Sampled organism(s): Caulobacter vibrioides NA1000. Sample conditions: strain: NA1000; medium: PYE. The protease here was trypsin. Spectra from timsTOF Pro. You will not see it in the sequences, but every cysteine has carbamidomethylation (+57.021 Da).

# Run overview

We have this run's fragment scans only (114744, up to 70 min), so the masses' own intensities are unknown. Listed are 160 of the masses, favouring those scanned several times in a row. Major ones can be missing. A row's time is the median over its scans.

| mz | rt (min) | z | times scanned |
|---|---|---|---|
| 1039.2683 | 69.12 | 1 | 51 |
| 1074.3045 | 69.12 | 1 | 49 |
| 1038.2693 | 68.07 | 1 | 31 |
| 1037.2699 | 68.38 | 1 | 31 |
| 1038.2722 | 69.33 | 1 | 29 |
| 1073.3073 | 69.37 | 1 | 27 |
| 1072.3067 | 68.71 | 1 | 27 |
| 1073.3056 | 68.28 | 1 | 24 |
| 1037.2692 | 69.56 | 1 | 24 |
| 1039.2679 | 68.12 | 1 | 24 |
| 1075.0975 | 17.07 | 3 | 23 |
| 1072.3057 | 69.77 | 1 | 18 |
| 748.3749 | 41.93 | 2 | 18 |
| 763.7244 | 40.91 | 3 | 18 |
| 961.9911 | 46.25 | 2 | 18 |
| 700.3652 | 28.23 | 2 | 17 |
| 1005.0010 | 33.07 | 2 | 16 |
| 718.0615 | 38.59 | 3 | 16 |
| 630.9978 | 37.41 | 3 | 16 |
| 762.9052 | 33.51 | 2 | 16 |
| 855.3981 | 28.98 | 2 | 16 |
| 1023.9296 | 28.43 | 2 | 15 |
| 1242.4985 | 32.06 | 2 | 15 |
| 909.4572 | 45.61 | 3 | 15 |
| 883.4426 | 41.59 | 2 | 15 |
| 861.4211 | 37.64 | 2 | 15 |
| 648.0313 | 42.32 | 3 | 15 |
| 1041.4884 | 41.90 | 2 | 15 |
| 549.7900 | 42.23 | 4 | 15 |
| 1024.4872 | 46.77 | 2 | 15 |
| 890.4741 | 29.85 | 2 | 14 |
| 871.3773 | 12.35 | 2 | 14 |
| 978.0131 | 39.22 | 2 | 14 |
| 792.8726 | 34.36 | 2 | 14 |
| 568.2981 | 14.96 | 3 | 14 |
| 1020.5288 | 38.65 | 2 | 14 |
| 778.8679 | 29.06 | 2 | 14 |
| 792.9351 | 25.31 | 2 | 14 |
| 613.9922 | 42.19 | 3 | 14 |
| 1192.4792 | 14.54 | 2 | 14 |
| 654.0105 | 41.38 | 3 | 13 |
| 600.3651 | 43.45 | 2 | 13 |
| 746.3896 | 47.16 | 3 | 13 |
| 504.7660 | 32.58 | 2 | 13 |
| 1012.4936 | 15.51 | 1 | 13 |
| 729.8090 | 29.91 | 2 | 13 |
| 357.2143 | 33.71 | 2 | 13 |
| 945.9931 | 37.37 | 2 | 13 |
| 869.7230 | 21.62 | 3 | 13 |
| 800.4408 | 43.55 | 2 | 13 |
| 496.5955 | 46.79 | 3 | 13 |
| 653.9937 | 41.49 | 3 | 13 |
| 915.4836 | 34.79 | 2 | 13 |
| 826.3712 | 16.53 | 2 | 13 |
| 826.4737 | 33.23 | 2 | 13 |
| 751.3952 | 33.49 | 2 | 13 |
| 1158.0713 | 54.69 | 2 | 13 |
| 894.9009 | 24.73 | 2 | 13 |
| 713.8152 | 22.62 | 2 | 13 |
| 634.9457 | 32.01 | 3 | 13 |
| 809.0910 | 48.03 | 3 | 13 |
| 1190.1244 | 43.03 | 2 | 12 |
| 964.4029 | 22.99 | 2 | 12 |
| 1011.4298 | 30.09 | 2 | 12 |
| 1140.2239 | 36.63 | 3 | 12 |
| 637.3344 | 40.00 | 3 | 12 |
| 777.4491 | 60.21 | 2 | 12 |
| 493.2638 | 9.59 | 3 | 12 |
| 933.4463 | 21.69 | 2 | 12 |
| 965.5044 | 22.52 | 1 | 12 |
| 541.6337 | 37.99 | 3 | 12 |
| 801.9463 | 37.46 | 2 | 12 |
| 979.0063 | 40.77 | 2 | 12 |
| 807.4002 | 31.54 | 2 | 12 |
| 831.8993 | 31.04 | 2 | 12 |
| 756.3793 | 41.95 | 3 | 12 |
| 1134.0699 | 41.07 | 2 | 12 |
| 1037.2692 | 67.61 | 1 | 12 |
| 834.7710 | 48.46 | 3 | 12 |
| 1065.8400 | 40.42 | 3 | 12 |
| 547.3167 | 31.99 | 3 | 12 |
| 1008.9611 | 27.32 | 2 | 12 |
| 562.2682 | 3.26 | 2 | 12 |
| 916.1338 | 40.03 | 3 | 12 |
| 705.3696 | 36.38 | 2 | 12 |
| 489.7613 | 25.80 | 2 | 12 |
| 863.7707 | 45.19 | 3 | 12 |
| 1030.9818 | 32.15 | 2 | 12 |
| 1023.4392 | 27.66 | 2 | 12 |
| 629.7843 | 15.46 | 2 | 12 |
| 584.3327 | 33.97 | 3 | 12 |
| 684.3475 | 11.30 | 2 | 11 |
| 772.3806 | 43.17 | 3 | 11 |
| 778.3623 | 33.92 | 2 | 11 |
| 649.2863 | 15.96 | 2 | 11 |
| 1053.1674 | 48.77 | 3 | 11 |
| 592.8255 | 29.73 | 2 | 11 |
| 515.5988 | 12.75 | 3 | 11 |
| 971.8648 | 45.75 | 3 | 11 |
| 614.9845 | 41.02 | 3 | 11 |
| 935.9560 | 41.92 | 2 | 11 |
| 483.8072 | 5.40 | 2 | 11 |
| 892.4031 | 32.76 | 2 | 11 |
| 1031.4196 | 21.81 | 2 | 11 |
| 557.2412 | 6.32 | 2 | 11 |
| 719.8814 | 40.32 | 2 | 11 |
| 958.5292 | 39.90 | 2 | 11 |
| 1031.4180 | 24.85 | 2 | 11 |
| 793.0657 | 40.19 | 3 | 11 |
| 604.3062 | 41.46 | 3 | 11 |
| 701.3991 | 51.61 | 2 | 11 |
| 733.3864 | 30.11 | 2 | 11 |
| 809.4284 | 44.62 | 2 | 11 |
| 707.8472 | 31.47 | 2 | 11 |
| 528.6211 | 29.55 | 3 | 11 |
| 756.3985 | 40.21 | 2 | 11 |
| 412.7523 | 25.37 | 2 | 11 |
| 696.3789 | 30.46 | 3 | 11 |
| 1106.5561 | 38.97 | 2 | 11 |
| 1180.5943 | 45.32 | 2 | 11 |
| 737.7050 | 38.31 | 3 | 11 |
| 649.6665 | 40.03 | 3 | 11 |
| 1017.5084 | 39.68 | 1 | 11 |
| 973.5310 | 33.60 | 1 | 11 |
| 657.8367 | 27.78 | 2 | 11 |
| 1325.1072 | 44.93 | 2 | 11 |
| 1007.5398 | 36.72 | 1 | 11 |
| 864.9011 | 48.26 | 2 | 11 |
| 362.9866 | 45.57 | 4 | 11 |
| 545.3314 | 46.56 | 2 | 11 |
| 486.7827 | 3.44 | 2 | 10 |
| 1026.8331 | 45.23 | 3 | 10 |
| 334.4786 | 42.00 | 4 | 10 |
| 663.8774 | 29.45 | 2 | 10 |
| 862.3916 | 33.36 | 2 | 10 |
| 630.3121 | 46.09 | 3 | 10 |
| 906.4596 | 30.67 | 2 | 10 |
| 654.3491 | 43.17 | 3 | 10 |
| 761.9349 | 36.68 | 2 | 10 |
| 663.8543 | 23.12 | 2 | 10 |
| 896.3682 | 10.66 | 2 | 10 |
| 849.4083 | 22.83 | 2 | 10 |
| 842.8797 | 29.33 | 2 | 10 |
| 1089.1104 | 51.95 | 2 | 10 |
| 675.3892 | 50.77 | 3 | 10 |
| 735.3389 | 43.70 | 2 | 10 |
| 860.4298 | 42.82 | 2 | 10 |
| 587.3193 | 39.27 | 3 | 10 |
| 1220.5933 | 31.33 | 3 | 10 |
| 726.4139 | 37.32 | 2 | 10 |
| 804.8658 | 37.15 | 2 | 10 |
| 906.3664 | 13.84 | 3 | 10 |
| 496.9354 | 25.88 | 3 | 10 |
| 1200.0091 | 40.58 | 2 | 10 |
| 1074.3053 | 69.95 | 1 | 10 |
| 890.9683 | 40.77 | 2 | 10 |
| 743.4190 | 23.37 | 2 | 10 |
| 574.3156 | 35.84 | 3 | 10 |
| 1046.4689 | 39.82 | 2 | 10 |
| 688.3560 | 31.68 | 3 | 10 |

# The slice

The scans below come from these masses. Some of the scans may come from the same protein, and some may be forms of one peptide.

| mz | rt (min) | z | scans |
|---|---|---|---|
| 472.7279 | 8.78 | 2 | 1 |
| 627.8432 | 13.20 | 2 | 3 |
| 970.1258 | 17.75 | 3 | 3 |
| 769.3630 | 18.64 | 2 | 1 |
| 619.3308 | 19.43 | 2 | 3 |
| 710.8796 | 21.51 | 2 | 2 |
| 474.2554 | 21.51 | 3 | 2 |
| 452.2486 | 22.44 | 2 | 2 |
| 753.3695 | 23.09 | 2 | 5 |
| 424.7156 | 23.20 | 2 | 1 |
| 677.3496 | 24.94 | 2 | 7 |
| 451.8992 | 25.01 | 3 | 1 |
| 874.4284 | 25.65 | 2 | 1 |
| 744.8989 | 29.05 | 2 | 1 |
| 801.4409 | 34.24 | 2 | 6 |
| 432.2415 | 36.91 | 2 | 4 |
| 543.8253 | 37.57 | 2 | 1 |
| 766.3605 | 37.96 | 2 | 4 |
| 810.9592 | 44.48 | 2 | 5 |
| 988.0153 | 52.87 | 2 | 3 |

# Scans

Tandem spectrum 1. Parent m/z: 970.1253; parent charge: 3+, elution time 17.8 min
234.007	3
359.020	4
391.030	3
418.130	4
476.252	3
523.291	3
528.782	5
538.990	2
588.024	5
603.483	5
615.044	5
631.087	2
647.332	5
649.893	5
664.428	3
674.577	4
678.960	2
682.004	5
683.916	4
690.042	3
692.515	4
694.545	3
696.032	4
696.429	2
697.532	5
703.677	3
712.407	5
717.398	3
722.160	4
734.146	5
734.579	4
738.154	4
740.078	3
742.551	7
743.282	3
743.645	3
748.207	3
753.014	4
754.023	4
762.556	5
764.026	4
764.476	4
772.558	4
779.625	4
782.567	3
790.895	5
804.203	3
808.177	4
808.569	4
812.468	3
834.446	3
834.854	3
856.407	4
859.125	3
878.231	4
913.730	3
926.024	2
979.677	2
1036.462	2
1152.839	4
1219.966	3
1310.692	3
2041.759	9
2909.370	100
ID: unassigned

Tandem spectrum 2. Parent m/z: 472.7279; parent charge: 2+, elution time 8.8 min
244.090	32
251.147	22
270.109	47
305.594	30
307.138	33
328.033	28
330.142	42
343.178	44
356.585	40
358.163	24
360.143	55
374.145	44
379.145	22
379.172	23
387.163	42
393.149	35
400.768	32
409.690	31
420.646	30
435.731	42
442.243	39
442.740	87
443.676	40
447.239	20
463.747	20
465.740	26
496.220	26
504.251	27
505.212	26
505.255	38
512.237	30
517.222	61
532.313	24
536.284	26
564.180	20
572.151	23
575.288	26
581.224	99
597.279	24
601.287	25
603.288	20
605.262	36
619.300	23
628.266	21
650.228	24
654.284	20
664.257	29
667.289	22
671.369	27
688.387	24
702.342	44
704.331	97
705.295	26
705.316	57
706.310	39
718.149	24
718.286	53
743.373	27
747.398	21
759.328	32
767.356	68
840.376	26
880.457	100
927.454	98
ID: LLHGDM[+15.9949]DK [fairly confident, 90%]
Source protein: 1-(5-phosphoribosyl)-5-[(5-phosphoribosylamino)methylideneamino] imidazole-4-carboxamide isomerase (hisA, Q9A230)
Peak assignments:
y5	581.224
y6	718.286
b5	536.284
y5-CH4SO	517.222
y6-CH4SO	654.284

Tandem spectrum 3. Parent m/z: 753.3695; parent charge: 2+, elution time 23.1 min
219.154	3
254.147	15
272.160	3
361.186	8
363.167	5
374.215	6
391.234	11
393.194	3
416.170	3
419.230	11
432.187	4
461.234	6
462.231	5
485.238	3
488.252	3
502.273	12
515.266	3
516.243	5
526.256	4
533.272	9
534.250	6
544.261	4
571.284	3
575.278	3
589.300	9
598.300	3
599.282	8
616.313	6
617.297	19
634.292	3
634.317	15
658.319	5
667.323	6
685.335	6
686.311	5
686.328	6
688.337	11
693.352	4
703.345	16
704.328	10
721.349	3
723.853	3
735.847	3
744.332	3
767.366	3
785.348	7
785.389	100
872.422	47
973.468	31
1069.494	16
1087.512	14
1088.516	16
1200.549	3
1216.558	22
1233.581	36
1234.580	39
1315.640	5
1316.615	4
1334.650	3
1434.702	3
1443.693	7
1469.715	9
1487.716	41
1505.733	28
ID: ATVFNTSPADQAQR [confident, 99%]
Source protein: 1-(5-phosphoribosyl)-5-[(5-phosphoribosylamino)methylideneamino] imidazole-4-carboxamide isomerase (hisA, Q9A230)
Peak assignments:
y3	374.215
y4	502.273
y5	617.297
y6	688.337
y7	785.389
y7++	393.194
y8	872.422
y9	973.468
y10	1087.512
y10++	544.261
y11	1234.580
y12++	667.323
y13	1434.702
b3	272.160
b4	419.230
b5	533.272
b6	634.317
b7	721.349
y5-H2O	599.282
y10-H2O	1069.494
y11-H2O	1216.558
y12-H2O	1315.640
y12-NH3	1316.615
y12-H2O++	658.319
b3-H2O	254.147
b5-H2O	515.266
b5-NH3	516.243
b6-H2O	616.313
b7-H2O	703.345
b7-NH3	704.328
a4	391.234
a7	693.352
prec	1505.733
internal-VFN	361.186
internal-FNT	363.167
internal-TVFN	462.231
y10 iso1	1088.516

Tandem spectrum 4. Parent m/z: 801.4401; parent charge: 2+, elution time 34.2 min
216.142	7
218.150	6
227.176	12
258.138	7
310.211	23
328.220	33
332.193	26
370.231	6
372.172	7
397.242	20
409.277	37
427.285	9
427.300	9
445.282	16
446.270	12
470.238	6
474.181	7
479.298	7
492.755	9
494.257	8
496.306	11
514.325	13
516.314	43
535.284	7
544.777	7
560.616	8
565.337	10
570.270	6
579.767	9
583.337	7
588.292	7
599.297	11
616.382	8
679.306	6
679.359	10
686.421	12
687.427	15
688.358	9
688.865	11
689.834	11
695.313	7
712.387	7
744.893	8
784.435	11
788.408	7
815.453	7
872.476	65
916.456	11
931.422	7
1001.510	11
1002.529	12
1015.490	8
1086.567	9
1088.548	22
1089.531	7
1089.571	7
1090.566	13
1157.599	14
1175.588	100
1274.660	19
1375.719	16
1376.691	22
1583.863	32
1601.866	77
ID: LITVSSEGEAVALNAK [confident, 99%]
Source protein: Beta-barrel assembly machine (BAM) protein BamB (bamB, A0A0H3C8T6)
Peak assignments:
y2	218.150
y3	332.193
y4	445.282
y5	516.314
y7	686.421
y8	815.453
y9	872.476
y10	1001.510
y11	1088.548
y11++	544.777
y12	1175.588
y12++	588.292
y13	1274.660
y14	1375.719
y14++	688.358
y15++	744.893
b2	227.176
b3	328.220
b4	427.285
b5	514.325
b9	916.456
b11	1086.567
b12	1157.599
y10-NH3++	492.755
y14-H2O++	679.359
b3-H2O	310.211
b4-H2O	409.277
b5-H2O	496.306
b6-H2O	583.337
b7-H2O	712.387
prec	1601.866
y14++ iso1	688.865

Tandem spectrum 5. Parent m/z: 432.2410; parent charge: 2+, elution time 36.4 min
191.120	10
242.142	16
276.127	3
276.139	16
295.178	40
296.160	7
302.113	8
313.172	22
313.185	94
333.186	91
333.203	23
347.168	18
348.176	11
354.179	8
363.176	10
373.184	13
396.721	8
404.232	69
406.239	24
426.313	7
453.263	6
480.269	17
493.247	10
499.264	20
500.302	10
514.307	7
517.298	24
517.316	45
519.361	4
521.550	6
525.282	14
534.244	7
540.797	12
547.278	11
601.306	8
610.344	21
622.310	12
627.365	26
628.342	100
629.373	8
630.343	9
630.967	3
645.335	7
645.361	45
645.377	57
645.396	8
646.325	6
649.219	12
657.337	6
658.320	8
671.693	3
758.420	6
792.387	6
ID: AFQIAWK [confident, 99%]
Source protein: Beta-barrel assembly machine (BAM) protein BamB (bamB, A0A0H3C8T6)
Peak assignments:
y2	333.186
y3	404.232
y4	517.316
y5	645.377
y6++	396.721
b3	347.168
y5-NH3	628.342
a2	191.120
internal-QIA	313.185
internal-QIAW	499.264

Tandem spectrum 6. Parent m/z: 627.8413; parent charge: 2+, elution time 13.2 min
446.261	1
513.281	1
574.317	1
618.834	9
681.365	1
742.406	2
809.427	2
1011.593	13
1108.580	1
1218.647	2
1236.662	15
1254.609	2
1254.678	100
ID: QDLRPAAGPTTK [fairly confident, 90%]
Source protein: Beta-barrel assembly machine (BAM) protein BamB (bamB, A0A0H3C8T6)
Peak assignments:
y4	446.261
y6	574.317
y8	742.406
y10	1011.593
b4	513.281
b6	681.365
b8	809.427
b11	1108.580
prec-H2O++	618.834
prec	1254.678

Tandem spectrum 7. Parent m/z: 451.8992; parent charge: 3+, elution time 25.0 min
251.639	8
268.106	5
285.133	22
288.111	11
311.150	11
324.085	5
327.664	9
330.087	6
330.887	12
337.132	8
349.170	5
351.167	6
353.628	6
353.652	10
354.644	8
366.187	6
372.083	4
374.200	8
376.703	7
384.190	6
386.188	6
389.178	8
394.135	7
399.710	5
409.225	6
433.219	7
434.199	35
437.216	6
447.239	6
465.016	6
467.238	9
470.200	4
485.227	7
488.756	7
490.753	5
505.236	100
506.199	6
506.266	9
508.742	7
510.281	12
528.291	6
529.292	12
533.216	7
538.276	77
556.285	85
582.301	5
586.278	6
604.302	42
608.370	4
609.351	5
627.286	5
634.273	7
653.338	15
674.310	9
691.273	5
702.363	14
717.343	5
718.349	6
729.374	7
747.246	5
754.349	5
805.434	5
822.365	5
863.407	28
ID: FHVTAPPVASGDR [confident, 99%]
Source protein: Beta-barrel assembly machine (BAM) protein BamB (bamB, A0A0H3C8T6)
Peak assignments:
y4	434.199
y5	505.236
y6	604.302
y8++	399.710
b2	285.133
b5	556.285
b6	653.338
b3-H2O	366.187
b4-H2O	467.238
b5-H2O	538.276
a5	528.291

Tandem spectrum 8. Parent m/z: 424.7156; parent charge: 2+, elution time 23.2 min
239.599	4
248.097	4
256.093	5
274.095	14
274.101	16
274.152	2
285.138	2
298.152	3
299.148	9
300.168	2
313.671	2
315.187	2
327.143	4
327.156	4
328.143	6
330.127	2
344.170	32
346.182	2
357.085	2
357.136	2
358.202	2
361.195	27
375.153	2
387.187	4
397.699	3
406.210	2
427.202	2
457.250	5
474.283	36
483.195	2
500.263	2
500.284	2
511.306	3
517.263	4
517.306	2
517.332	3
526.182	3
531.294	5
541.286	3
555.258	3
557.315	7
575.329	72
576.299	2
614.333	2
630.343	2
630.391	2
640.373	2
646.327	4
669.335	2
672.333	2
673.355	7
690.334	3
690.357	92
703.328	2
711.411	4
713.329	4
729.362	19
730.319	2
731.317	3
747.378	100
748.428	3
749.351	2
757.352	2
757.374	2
ID: TGDTIWR [confident, 99%]
Source protein: Beta-barrel assembly machine (BAM) protein BamB (bamB, A0A0H3C8T6)
Peak assignments:
y2	361.195
y3	474.283
y4	575.329
y5	690.357
y6	747.378
b3	274.101
b4	375.153
y2-NH3	344.170
y3-NH3	457.250
y4-H2O	557.315
y6-H2O	729.362
b3-H2O	256.093
b4-H2O	357.136
internal-IW	300.168
internal-GDTI	387.187

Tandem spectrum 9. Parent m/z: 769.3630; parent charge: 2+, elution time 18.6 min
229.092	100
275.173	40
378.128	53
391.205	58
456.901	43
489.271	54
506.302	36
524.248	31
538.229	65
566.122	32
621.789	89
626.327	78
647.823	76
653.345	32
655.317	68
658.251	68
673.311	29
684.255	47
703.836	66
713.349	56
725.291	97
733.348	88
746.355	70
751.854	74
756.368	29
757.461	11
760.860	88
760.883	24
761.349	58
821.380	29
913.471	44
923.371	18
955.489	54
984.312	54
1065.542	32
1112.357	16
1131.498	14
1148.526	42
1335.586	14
ID: GGNPEQSIEHVDAGK [leaning, 80%]; alternatively anything else [doubtful, 20%]
Source protein: Beta-barrel assembly machine (BAM) protein BamB (bamB, A0A0H3C8T6), if the peptide is right
Peak assignments:
y3	275.173
y5	489.271
y6	626.327
y9	955.489
y12++	655.317
b3	229.092
b11	1148.526
y10-H2O	1065.542
y13-NH3++	703.836
b11-NH3	1131.498
prec-NH3++	760.860

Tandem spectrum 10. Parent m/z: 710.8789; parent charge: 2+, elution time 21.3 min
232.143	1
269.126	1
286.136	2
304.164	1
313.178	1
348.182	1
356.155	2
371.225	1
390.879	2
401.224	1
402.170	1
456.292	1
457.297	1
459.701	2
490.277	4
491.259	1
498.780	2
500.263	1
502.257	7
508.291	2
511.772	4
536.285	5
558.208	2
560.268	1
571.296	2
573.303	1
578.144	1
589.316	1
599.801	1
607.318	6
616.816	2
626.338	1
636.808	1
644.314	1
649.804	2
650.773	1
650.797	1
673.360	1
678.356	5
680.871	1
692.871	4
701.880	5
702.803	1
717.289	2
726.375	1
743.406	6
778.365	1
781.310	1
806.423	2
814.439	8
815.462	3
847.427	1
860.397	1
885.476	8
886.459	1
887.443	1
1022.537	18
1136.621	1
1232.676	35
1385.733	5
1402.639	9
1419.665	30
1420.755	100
ID: STPIHAAPTVVDGR [confident, 99%]
Source protein: Beta-barrel assembly machine (BAM) protein BamB (bamB, A0A0H3C8T6)
Peak assignments:
y2	232.143
y7	743.406
y8	814.439
y9	885.476
y10	1022.537
y10++	511.772
y12	1232.676
b3	286.136
b5	536.285
b6	607.318
b7	678.356
y7-NH3	726.375
b6-H2O	589.316
a5	508.291
prec-H2O++	701.880
prec	1420.755
internal-PIHAA	490.277

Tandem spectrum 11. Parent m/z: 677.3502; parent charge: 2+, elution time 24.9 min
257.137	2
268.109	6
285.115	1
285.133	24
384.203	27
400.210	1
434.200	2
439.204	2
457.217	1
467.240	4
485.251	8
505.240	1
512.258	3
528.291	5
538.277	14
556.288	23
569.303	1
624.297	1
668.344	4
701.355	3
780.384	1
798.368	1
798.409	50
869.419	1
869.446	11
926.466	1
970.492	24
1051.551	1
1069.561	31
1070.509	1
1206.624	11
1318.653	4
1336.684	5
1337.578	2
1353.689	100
The same neutral mass as scan 7, at another charge and at about the same time. Recurring here: scan 7's b2, b5, y4 and y5.
ID: FHVTAPPVASGDR [confident, 99%]
Source protein: Beta-barrel assembly machine (BAM) protein BamB (bamB, A0A0H3C8T6)
Peak assignments:
y4	434.200
y5	505.240
y7	701.355
y8	798.409
y9	869.446
y10	970.492
y11	1069.561
y12	1206.624
b2	285.133
b3	384.203
b4	485.251
b5	556.288
y11-H2O	1051.551
b4-H2O	467.240
b5-H2O	538.277
a2	257.137
a5	528.291
prec-H2O++	668.344
prec	1353.689

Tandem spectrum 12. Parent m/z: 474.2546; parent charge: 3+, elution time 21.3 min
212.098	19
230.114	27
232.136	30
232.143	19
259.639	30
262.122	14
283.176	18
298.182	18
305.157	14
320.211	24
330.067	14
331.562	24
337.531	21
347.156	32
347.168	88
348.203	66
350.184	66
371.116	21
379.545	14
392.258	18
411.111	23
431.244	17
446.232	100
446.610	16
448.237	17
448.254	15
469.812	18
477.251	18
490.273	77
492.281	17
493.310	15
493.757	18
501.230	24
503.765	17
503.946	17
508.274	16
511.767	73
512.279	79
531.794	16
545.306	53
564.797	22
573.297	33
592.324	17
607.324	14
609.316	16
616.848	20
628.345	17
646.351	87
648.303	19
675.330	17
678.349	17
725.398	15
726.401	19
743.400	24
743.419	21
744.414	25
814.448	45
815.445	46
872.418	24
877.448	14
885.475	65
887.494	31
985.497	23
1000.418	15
Same neutral mass as scan 10, at another charge and at about the same time. The peaks in common include that scan's b6, b7, y2, y7, y8, y9 and y10++.
ID: STPIHAAPTVVDGR [confident, 99%]
Source protein: Beta-barrel assembly machine (BAM) protein BamB (bamB, A0A0H3C8T6)
Peak assignments:
y2	232.143
y3	347.168
y4	446.232
y5	545.306
y6	646.351
y7	743.400
y8	814.448
y9	885.475
y10++	511.767
y12++	616.848
b6	607.324
b7	678.349
y6-H2O	628.345
y7-H2O	725.398
b5-H2O++	259.639
internal-PIH	348.203
y8 iso1	815.445

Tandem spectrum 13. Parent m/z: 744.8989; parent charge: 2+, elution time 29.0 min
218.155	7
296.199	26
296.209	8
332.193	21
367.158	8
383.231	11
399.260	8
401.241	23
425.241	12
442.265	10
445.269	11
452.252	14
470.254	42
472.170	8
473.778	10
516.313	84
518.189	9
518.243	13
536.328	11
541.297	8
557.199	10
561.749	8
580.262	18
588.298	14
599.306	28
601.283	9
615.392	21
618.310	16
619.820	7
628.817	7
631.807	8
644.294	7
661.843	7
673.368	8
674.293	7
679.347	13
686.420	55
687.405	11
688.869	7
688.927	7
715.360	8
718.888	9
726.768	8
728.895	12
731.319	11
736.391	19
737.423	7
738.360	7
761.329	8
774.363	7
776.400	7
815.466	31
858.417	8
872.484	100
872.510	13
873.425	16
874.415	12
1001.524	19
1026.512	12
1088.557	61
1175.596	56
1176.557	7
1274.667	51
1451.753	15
Relative to scan 4, this peptide measures about 113.08 Da lighter. Shared peaks include that scan's y7, y8, y9, y10, y11, y12, y12++ and y13. Shifted by that mass: scan 4's b5 to 401.241 (b4 here).
ID: ITVSSEGEAVALNAK [confident, 99%]
Source protein: Beta-barrel assembly machine (BAM) protein BamB (bamB, A0A0H3C8T6)
Peak assignments:
y3	332.193
y4	445.269
y5	516.313
y6	615.392
y7	686.420
y8	815.466
y9	872.484
y10	1001.524
y11	1088.557
y12	1175.596
y12++	588.298
y13	1274.667
b4	401.241
b9	874.415
y13-H2O++	628.817
y14-H2O++	679.347
b3-H2O	296.199
b4-H2O	383.231
b5-H2O	470.254
b6-H2O	599.306
b11-H2O	1026.512
prec-NH3++	736.391

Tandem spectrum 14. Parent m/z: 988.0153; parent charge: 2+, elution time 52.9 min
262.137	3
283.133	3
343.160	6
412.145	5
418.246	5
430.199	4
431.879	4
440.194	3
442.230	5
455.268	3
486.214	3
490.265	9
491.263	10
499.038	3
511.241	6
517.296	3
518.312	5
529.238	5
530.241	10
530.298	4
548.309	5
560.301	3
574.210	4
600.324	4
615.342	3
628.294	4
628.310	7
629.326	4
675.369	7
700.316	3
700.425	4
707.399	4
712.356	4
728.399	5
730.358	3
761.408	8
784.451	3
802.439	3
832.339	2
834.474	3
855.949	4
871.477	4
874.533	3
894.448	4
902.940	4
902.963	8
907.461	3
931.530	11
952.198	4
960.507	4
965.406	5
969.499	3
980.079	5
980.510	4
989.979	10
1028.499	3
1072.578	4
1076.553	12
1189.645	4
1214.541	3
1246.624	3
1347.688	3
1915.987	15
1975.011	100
ID: VAVDGWTGLSDLSAIDLSR [fairly confident, 90%]
Source protein: 1-(5-phosphoribosyl)-5-[(5-phosphoribosylamino)methylideneamino] imidazole-4-carboxamide isomerase (hisA, Q9A230)
Peak assignments:
y4	490.265
y7	761.408
y10	1076.553
y11	1189.645
y13	1347.688
y17++	902.963
b5	442.230
b6	628.310
y17-NH3++	894.448
prec	1975.011

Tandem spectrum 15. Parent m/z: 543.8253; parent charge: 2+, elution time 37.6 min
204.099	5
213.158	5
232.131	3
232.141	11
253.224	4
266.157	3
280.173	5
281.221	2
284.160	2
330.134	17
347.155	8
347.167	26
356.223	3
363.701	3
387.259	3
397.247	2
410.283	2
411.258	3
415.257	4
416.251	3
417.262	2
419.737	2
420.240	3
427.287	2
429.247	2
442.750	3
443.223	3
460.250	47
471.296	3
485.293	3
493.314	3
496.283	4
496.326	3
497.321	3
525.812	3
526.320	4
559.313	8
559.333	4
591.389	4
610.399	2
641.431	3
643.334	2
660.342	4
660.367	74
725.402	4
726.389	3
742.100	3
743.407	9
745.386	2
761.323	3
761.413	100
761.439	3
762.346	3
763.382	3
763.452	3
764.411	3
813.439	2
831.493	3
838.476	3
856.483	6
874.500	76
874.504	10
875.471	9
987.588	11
ID: VLITTVLN[+0.9840]GR [confident, 98%]
Source protein: Cytochrome c oxidase polypeptide II (CCNA_01144, A0A0H3C5Q4)
Peak assignments:
y2	232.141
y3	347.167
y4	460.250
y5	559.313
y6	660.367
y7	761.413
y8	874.500
y9	987.588
b2	213.158
b4	427.287
y4-NH3	443.223
y6-NH3	643.334
y7-H2O	743.407
y8-H2O	856.483
y9-H2O++	485.293
internal-ITTV	415.257

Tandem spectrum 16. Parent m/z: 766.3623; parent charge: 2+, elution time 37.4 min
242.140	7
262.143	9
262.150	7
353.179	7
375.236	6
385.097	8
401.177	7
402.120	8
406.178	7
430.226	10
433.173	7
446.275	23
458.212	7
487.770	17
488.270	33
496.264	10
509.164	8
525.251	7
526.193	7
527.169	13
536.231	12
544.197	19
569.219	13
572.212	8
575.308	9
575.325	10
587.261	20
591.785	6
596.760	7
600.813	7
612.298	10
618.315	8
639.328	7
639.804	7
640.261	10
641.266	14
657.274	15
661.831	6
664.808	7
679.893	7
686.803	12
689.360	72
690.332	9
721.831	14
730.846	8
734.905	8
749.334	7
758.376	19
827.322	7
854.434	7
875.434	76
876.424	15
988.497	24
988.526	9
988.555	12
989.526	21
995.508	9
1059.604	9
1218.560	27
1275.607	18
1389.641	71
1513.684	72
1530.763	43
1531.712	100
ID: AANGN[+0.9840]DLWNEALSR [leaning, 80%]; alternatively AAN[+0.9840]GNDLWNEALSR [doubtful, 15%]
The doubt is over which residue is modified.
Source protein: Beta-barrel assembly machine (BAM) protein BamB (bamB, A0A0H3C8T6)
Peak assignments (first sequence):
y2	262.150
y3	375.236
y4	446.275
y5	575.308
y6	689.360
y7	875.434
y8	988.526
y10	1218.560
y11	1275.607
y12	1389.641
y13++	730.846
b6	544.197
b7	657.274
y12-NH3++	686.803
y13-H2O++	721.831
b6-H2O	526.193
b6-NH3	527.169
b7-NH3	640.261
prec	1531.712

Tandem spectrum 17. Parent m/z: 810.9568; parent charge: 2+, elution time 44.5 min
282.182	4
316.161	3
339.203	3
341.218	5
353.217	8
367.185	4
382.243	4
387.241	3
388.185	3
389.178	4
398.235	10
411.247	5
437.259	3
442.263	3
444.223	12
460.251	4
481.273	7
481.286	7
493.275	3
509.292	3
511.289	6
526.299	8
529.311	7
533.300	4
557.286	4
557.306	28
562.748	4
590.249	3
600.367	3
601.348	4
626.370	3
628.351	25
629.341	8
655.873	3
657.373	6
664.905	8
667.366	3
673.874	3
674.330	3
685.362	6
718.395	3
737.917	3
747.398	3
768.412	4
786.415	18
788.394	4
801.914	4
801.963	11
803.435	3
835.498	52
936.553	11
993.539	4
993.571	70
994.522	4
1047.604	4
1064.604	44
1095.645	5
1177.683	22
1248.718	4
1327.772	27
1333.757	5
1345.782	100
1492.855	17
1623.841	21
ID: GAFPALAGTPLVQGPPK [confident, 99%]
Source protein: Cytochrome c oxidase polypeptide II (CCNA_01144, A0A0H3C5Q4)
Peak assignments:
y3	341.218
y4	398.235
y5	526.299
y8	835.498
y9	936.553
y10	993.571
y11	1064.604
y12	1177.683
y13	1248.718
y14	1345.782
y15	1492.855
b5	444.223
b6	557.306
b7	628.351
b8	685.362
b9	786.415
y14-H2O	1327.772
y15-H2O++	737.917
b8-H2O	667.366
b9-H2O	768.412
a6	529.311
a8	657.373
prec-H2O++	801.963
internal-PAL	282.182
internal-PALA	353.217
internal-PALAGT	511.289

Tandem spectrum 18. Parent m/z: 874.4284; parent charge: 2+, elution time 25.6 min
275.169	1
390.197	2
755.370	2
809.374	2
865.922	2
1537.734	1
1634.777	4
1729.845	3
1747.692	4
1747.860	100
ID: LPGGNPEQSIEHVDAGK [fairly confident, 90%]
Source protein: Beta-barrel assembly machine (BAM) protein BamB (bamB, A0A0H3C8T6)
Peak assignments:
y3	275.169
y4	390.197
y7	755.370
y15	1537.734
y16	1634.777
y16-NH3++	809.374
prec-NH3++	865.922
prec	1747.860

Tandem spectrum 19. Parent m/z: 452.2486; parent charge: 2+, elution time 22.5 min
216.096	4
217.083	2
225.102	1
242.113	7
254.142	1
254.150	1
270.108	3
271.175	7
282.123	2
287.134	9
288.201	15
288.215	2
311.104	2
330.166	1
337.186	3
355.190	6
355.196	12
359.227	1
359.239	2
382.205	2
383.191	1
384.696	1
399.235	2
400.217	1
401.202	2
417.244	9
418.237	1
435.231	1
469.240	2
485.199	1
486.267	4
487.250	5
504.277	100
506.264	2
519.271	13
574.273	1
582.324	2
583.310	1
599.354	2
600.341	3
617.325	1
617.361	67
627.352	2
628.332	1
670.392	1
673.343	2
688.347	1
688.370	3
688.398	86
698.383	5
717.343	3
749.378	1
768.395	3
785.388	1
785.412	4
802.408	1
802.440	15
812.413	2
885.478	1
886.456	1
ID: TNALSEIR [confident, 99%]
Source protein: Beta-barrel assembly machine (BAM) protein BamB (bamB, A0A0H3C8T6)
Peak assignments:
y2	288.201
y3	417.244
y4	504.277
y5	617.361
y6	688.398
y7	802.440
b2	216.096
b3	287.134
b4	400.217
b5	487.250
y2-NH3	271.175
y3-H2O	399.235
y4-H2O	486.267
y5-H2O	599.354
y6-H2O	670.392
y7-NH3	785.412
b3-NH3	270.108
b4-H2O	382.205
b4-NH3	383.191
b5-H2O	469.240
internal-SE	217.083
internal-LSE	330.166
internal-ALSE	401.202

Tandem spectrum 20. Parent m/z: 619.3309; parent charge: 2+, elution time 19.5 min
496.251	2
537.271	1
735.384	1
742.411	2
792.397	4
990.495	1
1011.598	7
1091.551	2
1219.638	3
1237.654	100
Against scan 6, this peptide measures about 17.02 Da lighter. Recurring here: that scan's y8 and y10. Moved by the same mass: that scan's b4 to 496.251, b8 to 792.397, b11 to 1091.551.
ID: [-17.0265]-QDLRPAAGPTTK [confident, 99%]
Source protein: Beta-barrel assembly machine (BAM) protein BamB (bamB, A0A0H3C8T6)
Peak assignments:
y8	742.411
y10	1011.598
b4	496.251
b7	735.384
b8	792.397
b10	990.495
b11	1091.551
b11-H2O++	537.271
prec	1237.654

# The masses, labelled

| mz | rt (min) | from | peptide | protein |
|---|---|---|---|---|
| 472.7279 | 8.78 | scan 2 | LLHGDM[+15.9949]DK | hisA |
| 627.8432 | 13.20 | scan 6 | QDLRPAAGPTTK | bamB |
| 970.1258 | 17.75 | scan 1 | unlabelled | - |
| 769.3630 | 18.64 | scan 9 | GGNPEQSIEHVDAGK (uncertain) | bamB, if the peptide is right |
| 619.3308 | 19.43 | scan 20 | [-17.0265]-QDLRPAAGPTTK | bamB |
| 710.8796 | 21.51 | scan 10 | STPIHAAPTVVDGR | bamB |
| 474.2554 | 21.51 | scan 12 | STPIHAAPTVVDGR | bamB |
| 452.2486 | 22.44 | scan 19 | TNALSEIR | bamB |
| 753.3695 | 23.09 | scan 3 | ATVFNTSPADQAQR | hisA |
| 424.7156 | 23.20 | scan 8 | TGDTIWR | bamB |
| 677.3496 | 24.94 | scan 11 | FHVTAPPVASGDR | bamB |
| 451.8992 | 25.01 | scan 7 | FHVTAPPVASGDR | bamB |
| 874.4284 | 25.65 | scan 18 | LPGGNPEQSIEHVDAGK | bamB |
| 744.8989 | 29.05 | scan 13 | ITVSSEGEAVALNAK | bamB |
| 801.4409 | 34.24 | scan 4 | LITVSSEGEAVALNAK | bamB |
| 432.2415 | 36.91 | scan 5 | AFQIAWK | bamB |
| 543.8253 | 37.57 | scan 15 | VLITTVLN[+0.9840]GR | Cytochrome c oxidase polypeptide II (A0A0H3C5Q4) |
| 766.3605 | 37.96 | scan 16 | AANGN[+0.9840]DLWNEALSR (site uncertain) | bamB |
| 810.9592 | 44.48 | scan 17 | GAFPALAGTPLVQGPPK | Cytochrome c oxidase polypeptide II (A0A0H3C5Q4) |
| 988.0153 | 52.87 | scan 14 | VAVDGWTGLSDLSAIDLSR | hisA |

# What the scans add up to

- Scans 2, 3 and 14: 3 peptides of 1-(5-phosphoribosyl)-5-[(5-phosphoribosylamino)methylideneamino] imidazole-4-carboxamide isomerase (hisA, Q9A230). These scans cover residues 17-38 and 135-153 of its 241 residues.
- Scans 4, 5, 6, 7, 8, 10, 11, 12, 13, 16, 18, 19 and 20: 10 peptides of Beta-barrel assembly machine (BAM) protein BamB (bamB, A0A0H3C8T6). These scans cover residues 84-107, 118-130, 147-165, 219-232, 292-305, 309-316 and 423-438 of its 476 residues. Scan 9 may belong here too.
- Scans 15 and 17: 2 peptides of Cytochrome c oxidase polypeptide II (CCNA_01144, A0A0H3C5Q4). These scans cover residues 47-73 of its 130 residues.